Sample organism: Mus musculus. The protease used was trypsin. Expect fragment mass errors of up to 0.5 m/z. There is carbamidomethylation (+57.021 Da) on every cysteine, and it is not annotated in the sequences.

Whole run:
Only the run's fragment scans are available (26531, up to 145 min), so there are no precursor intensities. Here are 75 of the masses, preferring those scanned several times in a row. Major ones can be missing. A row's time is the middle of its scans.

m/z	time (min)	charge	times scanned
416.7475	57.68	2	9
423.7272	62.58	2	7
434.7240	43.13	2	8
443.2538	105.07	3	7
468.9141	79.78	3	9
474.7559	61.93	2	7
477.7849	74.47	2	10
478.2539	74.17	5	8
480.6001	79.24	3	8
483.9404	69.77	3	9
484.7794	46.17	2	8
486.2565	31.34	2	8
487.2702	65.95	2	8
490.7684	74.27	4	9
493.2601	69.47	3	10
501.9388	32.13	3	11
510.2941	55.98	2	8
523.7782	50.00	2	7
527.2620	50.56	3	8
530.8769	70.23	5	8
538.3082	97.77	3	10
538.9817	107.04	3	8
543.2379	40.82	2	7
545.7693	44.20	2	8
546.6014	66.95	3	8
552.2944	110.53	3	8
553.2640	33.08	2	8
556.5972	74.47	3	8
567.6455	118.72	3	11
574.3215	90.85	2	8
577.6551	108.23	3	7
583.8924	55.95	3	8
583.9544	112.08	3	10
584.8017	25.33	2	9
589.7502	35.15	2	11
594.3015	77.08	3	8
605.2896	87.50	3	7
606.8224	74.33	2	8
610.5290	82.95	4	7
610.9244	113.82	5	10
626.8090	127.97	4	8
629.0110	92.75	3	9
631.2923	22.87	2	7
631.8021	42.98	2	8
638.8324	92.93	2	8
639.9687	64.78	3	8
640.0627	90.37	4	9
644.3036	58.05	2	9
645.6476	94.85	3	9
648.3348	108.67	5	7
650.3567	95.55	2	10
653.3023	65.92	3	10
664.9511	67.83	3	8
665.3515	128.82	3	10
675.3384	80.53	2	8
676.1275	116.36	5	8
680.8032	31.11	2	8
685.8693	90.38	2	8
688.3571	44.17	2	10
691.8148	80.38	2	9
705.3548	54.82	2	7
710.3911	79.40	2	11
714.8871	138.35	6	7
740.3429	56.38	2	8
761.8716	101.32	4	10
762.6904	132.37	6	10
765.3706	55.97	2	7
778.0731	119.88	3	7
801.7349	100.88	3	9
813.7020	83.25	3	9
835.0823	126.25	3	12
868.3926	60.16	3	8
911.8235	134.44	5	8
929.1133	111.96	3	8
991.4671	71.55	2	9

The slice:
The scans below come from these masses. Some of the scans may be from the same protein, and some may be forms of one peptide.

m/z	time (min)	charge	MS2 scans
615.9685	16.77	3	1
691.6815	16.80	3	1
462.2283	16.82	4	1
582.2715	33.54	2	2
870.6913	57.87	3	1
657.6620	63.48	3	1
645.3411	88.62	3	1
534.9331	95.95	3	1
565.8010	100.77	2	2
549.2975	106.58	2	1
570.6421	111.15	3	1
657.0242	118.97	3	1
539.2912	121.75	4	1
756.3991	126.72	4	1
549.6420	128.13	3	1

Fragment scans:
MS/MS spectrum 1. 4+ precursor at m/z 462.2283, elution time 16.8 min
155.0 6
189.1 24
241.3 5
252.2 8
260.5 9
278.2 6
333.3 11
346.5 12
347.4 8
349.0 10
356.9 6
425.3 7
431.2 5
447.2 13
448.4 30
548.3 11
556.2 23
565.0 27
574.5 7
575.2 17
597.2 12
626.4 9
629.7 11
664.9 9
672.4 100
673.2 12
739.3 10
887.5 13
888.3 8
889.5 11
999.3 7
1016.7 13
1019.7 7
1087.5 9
Interpreted peaks:
155.0 b2
333.3 y3
447.2 y5
565.0 y16+++
575.2 y6
597.2 y17+++
664.9 y13-H2O++
672.4 y7
887.5 y9
888.3 y9 iso1
1016.7 y10
Proposed sequence: GPSEETTKESKPQGGASR (prob. 90%)
Source protein: Insulin-like growth factor-binding protein 6 (Igfbp6, P47880)

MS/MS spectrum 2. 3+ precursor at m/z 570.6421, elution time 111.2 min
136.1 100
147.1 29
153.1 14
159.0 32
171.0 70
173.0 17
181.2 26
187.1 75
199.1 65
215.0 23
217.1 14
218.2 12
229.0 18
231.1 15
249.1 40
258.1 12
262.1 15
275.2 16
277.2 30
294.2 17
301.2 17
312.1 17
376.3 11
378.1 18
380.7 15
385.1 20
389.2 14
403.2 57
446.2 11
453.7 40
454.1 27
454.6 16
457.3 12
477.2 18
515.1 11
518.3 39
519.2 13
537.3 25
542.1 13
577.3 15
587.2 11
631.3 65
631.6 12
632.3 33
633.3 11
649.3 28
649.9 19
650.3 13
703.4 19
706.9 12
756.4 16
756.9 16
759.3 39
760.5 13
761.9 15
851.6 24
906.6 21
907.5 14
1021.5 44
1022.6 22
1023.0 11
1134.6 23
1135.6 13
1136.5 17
Interpreted peaks:
136.1 imm(Y)
147.1 y1
171.0 a2
181.2 b2-H2O
199.1 b2
275.2 y3
403.2 y4
453.7 y8++
518.3 y5
519.2 y5 iso1
537.3 y14+++
631.3 y6
649.3 y11++
756.9 y13++
759.3 y7
760.5 y7 iso1
906.6 y8
907.5 y8 iso1
1021.5 y9
1022.6 y9 iso1
1134.6 y10
1135.6 y10 iso1
Proposed sequence: TPTLYLDFKLDQGAK (prob. 98%)
Source protein: Pirin (Pir, Q9D711)

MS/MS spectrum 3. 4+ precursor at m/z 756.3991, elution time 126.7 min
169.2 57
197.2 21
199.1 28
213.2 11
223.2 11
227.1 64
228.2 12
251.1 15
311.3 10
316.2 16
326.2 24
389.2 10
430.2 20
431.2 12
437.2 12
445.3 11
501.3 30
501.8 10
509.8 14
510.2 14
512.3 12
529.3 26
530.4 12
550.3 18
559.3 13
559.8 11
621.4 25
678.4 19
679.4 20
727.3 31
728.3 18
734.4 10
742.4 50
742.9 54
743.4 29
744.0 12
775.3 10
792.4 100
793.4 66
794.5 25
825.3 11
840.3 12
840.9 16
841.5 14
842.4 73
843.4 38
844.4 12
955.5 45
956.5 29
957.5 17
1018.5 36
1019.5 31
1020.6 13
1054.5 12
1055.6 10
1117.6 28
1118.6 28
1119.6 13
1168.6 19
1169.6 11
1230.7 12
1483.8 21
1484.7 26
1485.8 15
Interpreted peaks: none
Proposed sequence: no reliable match

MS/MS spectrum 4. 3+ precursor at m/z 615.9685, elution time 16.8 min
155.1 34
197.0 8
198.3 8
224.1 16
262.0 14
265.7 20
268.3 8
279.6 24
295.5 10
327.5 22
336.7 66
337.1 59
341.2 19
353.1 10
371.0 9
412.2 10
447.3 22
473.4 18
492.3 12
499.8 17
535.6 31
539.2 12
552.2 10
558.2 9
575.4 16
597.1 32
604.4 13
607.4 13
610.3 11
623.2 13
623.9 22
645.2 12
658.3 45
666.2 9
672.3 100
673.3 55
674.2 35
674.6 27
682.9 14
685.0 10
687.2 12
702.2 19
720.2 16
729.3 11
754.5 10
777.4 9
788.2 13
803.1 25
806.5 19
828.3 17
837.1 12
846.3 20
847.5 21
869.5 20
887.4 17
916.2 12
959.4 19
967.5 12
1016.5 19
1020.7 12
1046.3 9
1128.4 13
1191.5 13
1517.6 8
The same neutral mass as scan 1, in a different charge state and at about the same time. The peaks in common include that scan's b2, y5, y6, y7, y9, y10 and y17+++.
Interpreted peaks:
155.1 b2
224.1 b3-H2O or y5++
262.0 y2
336.7 y7++
353.1 b4-H2O
371.0 b4
447.3 y5
535.6 y15+++
558.2 b17+++ or y6-NH3
575.4 y6
597.1 y17+++
610.3 precursor-H2O+++
623.2 y12++
672.3 y7
673.3 y7 iso1
702.2 b7
729.3 b14++ or y14-H2O++
803.1 y15++
846.3 y16++
869.5 y9-H2O
887.4 y9
959.4 b9
1016.5 y10
1046.3 b10
Proposed sequence: GPSEETTKESKPQGGASR (prob. 99%)
Source protein: Insulin-like growth factor-binding protein 6 (Igfbp6, P47880)

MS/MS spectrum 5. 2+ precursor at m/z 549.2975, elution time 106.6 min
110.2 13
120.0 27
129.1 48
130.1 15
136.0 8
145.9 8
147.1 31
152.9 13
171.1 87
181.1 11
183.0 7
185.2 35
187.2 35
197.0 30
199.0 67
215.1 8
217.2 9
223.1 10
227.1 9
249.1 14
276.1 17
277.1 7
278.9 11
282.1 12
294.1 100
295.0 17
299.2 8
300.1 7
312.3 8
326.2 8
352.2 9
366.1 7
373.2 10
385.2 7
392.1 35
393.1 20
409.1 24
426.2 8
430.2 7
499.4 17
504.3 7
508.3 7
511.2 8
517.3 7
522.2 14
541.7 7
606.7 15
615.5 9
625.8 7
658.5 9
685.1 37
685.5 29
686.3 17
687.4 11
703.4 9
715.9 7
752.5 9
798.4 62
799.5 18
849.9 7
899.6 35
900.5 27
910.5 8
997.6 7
Against scan 2, this peptide measures about 612.32 Da lighter. The peaks in common include that scan's b2 and y1. Shifted by that mass: scan 2's y8 to 294.1 (y2 here), y9 to 409.1 (y3 here), y10 to 522.2 (y4 here).
Interpreted peaks:
120.0 imm(F)
129.1 y1-H2O
136.0 imm(Y)
147.1 y1
171.1 a2
181.1 b2-H2O
199.0 b2
276.1 y2-H2O
282.1 b3-H2O
294.1 y2
300.1 b3
385.2 a4
392.1 y3-NH3
409.1 y3
504.3 y4-H2O
522.2 y4
685.1 y5
798.4 y6
799.5 y6 iso1
899.6 y7
Proposed sequence: TPTLYLDFK (prob. 99%)
Source protein: Pirin (Pir, Q9D711)

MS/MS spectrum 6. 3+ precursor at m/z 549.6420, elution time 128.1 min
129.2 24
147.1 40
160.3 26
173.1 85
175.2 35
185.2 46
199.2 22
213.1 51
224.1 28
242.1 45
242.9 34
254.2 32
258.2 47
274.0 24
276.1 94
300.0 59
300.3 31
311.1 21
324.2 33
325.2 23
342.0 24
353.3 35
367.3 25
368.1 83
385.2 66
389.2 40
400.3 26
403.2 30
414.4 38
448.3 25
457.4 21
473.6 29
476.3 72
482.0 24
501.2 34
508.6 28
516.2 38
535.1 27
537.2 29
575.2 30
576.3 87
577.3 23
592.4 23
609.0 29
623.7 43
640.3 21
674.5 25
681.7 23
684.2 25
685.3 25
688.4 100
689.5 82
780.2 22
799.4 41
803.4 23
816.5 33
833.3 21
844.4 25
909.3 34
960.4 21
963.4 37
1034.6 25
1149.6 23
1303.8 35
Interpreted peaks:
147.1 y1
276.1 y2
367.3 b4-H2O
385.2 b4
389.2 y3
476.3 y4
537.2 b10++
575.2 y5 or y10++
684.2 b7
688.4 y6
816.5 y7
963.4 y8
1034.6 y9
Proposed sequence: ASLINNAFQLVSIEK (prob. 98%)
Source protein: Endoplasmic reticulum aminopeptidase 1 (Erap1, Q9EQH2)

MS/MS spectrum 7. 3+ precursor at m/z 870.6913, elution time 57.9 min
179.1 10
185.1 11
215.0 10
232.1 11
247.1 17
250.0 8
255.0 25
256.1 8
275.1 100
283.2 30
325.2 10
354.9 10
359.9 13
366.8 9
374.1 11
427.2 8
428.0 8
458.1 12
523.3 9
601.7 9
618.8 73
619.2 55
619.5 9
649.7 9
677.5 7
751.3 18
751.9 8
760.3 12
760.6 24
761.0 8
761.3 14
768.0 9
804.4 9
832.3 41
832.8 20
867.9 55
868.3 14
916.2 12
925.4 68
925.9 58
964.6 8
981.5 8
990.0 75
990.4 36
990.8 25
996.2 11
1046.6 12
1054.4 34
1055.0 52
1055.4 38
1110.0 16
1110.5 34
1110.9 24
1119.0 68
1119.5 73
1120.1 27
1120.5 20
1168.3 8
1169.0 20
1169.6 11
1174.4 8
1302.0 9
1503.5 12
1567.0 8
Interpreted peaks:
247.1 a3
275.1 b3
359.9 y6++
374.1 b4
618.8 y11++
751.3 y14-H2O++
760.6 y14++
761.3 b7
832.3 y16++
867.9 y17++
925.4 y18++
990.0 y19++
1054.4 y20++
1110.0 y21-H2O++
1119.0 y21++
1168.3 y22++
Proposed sequence: GGCVEEEDAGSPADGCTEAGGCLRR (prob. 90%)
Source protein: Insulin-like growth factor-binding protein 6 (Igfbp6, P47880)

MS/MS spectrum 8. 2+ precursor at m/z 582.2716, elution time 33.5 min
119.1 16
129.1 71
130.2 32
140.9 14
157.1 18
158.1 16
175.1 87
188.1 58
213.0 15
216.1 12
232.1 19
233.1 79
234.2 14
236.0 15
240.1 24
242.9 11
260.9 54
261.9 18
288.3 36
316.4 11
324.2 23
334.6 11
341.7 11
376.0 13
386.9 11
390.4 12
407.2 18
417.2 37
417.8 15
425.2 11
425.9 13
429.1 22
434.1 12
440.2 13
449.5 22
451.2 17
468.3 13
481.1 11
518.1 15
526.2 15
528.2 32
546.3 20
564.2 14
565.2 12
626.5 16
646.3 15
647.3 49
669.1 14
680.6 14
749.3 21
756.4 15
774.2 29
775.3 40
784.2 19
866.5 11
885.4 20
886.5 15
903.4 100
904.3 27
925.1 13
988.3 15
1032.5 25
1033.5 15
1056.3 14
Interpreted peaks:
157.1 y1-H2O
175.1 y1
233.1 a2
260.9 b2
288.3 y2
417.2 y3
518.1 b4
528.2 y4-NH3
646.3 y5
756.4 y6-H2O
774.2 y6
885.4 y7-H2O
903.4 y7
904.3 y7 iso1
1032.5 y8
1033.5 y8 iso1
Proposed sequence: MEEQTQQ(+0.98)IR (prob. 98%)
Source protein: Apolipoprotein E (Apoe, P08226)

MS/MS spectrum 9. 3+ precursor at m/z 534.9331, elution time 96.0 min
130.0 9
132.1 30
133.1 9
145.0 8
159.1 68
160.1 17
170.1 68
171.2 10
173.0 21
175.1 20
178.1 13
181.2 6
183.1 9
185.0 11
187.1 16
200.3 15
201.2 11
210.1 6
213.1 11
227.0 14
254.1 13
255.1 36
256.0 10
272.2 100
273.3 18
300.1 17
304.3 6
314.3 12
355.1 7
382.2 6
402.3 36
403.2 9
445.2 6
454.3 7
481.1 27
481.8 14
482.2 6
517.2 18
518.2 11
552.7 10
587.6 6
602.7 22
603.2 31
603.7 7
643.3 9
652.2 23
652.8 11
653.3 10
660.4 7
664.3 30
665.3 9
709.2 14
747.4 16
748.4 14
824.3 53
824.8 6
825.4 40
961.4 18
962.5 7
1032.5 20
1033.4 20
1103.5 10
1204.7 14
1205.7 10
Interpreted peaks:
145.0 y2++
159.1 imm(W)
175.1 y1
200.3 b3++
272.2 a2
300.1 b2
402.3 y3
403.2 y3 iso1
481.1 y7++
517.2 y4
552.7 y9++
603.2 y10++
643.3 y11-H2O++
652.2 y11++
664.3 y5
665.3 y5 iso1
709.2 y12++
824.3 y6
961.4 y7
962.5 y7 iso1
1032.5 y8
1103.5 y9
1204.7 y10
1205.7 y10 iso1
Proposed sequence: WIVTAAHCFDNIR (prob. 99%)
Source protein: Coagulation factor VII (F7, P70375)

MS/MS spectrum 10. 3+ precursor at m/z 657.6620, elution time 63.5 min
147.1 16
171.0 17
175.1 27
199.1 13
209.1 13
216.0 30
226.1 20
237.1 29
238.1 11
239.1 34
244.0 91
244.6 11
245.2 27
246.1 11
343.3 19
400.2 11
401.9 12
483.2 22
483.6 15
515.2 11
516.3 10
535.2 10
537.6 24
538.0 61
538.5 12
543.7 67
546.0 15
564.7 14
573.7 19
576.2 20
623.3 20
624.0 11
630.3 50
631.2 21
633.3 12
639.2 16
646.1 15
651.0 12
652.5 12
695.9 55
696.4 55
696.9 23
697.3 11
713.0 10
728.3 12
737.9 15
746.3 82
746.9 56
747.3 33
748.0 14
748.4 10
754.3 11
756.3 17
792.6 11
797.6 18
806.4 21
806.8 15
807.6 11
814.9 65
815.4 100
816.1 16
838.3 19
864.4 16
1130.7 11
Interpreted peaks:
175.1 y1
216.0 a2
226.1 b2-H2O
244.0 b2
343.3 b3
515.2 y4
543.7 y14+++
573.7 y10++
630.3 y11++
695.9 y12++
746.3 y13++
815.4 y14++
864.4 y15++ or b8-H2O
Proposed sequence: NEVHTMLGQSTEEIRAR (prob. 99%)
Source protein: Apolipoprotein E (Apoe, P08226)

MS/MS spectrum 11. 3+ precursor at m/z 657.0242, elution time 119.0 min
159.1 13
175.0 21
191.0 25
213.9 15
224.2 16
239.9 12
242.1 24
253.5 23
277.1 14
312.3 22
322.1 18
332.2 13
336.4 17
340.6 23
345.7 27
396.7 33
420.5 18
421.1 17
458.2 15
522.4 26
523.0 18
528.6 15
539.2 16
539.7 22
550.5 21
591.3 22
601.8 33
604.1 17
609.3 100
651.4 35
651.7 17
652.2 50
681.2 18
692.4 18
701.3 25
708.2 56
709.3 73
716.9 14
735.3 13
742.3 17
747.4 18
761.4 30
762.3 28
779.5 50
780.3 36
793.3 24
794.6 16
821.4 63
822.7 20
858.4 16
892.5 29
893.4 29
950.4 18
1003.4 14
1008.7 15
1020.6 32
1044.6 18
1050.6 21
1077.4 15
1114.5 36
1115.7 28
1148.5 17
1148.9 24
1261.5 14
Interpreted peaks:
277.1 b2-NH3
322.1 y2
421.1 y3
522.4 b4
539.7 b9++
550.5 y4
591.3 b5-H2O
609.3 b5
651.4 y5
681.2 y11++
708.2 b6
779.5 y6
821.4 b7
892.5 y7
1020.6 y8
1148.5 y9
1261.5 y10
Proposed sequence: RHLDSVLQQLQTEVFR (prob. 99%)
Source protein: Insulin-like growth factor-binding protein 6 (Igfbp6, P47880)

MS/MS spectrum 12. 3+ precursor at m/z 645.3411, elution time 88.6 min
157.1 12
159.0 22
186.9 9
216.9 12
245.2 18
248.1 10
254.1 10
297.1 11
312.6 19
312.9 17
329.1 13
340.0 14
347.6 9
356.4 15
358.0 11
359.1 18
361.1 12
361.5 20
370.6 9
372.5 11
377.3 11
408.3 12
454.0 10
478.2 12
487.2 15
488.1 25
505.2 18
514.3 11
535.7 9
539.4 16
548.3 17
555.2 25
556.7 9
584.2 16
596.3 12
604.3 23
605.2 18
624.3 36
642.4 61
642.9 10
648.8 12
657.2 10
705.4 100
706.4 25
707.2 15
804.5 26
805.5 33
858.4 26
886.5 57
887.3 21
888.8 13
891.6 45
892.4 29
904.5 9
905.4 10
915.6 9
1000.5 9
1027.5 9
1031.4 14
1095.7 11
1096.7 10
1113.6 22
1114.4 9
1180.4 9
Interpreted peaks: none
Proposed sequence: unassigned

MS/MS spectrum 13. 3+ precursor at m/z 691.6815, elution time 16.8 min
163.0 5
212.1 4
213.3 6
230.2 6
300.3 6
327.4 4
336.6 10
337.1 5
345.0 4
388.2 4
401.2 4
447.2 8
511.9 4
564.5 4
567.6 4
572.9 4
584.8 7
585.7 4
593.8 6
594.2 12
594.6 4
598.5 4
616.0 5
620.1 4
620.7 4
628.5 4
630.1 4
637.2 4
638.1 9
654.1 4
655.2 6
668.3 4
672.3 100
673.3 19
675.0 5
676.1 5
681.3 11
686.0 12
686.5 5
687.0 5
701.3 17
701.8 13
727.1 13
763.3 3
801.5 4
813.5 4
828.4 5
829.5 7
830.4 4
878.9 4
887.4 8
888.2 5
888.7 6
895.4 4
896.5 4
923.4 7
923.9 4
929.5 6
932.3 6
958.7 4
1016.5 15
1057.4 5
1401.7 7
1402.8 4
Compared with scan 1, the neutral mass is about 227.14 Da heavier. Shared peaks include that scan's y5, y7, y9 and y10.
Interpreted peaks:
336.6 y7++
447.2 y5
572.9 y11++
594.2 b11++
637.2 b12++
655.2 y7-NH3
672.3 y7
673.3 y7 iso1
686.0 precursor-H2O+++
701.3 b13++
727.1 b7
828.4 b8
887.4 y9
888.2 y9 iso1
923.4 y18++
929.5 b9
1016.5 y10
1057.4 b10
1401.7 b13
1402.8 b13 iso1
Proposed sequence: ARGPSEETTKESKPQGGASR (prob. 99%)
Source protein: Insulin-like growth factor-binding protein 6 (Igfbp6, P47880)

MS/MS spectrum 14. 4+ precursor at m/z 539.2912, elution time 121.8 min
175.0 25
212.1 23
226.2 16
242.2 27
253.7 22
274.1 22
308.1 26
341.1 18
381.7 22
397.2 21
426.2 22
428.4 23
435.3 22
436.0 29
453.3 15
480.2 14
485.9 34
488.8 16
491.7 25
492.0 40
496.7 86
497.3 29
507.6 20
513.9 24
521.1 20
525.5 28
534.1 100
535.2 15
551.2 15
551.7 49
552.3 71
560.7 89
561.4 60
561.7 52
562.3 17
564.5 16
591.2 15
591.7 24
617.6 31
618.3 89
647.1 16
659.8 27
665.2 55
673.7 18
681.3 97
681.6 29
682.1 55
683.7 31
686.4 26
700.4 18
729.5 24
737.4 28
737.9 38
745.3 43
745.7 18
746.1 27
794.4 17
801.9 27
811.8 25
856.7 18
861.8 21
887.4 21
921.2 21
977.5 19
Interpreted peaks:
175.0 y1
397.2 b7++
435.3 b4-H2O
453.3 b4
496.7 y9++
552.3 b5
560.7 y10++
617.6 y11++
618.3 b16+++
665.2 b6
681.3 y12++
745.3 y13++
801.9 y14++
Proposed sequence: HLDSVLQQLQTEVFRGGAR (prob. 99%)
Source protein: Insulin-like growth factor-binding protein 6 (Igfbp6, P47880)

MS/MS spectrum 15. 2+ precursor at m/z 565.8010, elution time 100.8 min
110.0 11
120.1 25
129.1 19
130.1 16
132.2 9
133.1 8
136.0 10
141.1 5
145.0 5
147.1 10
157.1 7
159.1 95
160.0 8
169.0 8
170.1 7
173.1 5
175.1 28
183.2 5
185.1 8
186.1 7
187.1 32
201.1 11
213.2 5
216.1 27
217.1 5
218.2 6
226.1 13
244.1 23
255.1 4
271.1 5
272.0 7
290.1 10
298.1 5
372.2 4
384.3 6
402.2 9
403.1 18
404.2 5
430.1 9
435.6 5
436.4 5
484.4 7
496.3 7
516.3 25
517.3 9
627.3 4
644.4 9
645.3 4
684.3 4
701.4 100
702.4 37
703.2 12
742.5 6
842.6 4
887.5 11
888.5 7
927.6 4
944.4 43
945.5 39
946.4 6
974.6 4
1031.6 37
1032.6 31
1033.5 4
Interpreted peaks:
157.1 y1-H2O
169.0 b2-H2O
175.1 y1
187.1 b2
216.1 a3
226.1 b3-H2O
244.1 b3
272.0 y2-H2O
290.1 y2
402.2 a4
403.1 y3
404.2 y3 iso1
430.1 b4
516.3 y4
517.3 y4 iso1
627.3 y5-NH3
644.4 y5
645.3 y5 iso1
684.3 y6-NH3
701.4 y6
702.4 y6 iso1
887.5 y7
888.5 y7 iso1
944.4 y8
1031.6 y9
Proposed sequence: VSGWGQLLDR (prob. 99%)
Source protein: Coagulation factor VII (F7, P70375)

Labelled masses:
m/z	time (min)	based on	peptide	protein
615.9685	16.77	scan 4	GPSEETTKESKPQGGASR	Igfbp6
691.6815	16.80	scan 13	ARGPSEETTKESKPQGGASR	Igfbp6
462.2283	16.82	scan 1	GPSEETTKESKPQGGASR	Igfbp6
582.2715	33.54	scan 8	MEEQTQQ(+0.98)IR	Apoe
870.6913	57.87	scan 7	GGCVEEEDAGSPADGCTEAGGCLRR	Igfbp6
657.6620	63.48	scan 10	NEVHTMLGQSTEEIRAR	Apoe
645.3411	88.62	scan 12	unknown	-
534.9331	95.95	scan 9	WIVTAAHCFDNIR	F7
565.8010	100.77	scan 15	VSGWGQLLDR	F7
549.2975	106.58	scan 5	TPTLYLDFK	Pir
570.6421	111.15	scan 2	TPTLYLDFKLDQGAK	Pir
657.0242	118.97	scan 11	RHLDSVLQQLQTEVFR	Igfbp6
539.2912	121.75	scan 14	HLDSVLQQLQTEVFRGGAR	Igfbp6
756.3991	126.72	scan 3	unknown	-
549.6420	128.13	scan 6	ASLINNAFQLVSIEK	Erap1

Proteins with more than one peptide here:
- Scans 1, 4, 7, 11, 13 and 14: 5 peptides of Insulin-like growth factor-binding protein 6 (Igfbp6, P47880). These scans cover residues 43-67, 108-127 and 162-181 of its 238 residues.
- Scans 2 and 5: 2 peptides of Pirin (Pir, Q9D711). These scans cover residues 167-181 of its 290 residues.
- Scans 8 and 10: 2 peptides of Apolipoprotein E (Apoe, P08226). These scans cover residues 130-146 and 253-261 of its 311 residues.
- Scans 9 and 15: 2 peptides of Coagulation factor VII (F7, P70375). These scans cover residues 228-240 and 322-331 of its 446 residues.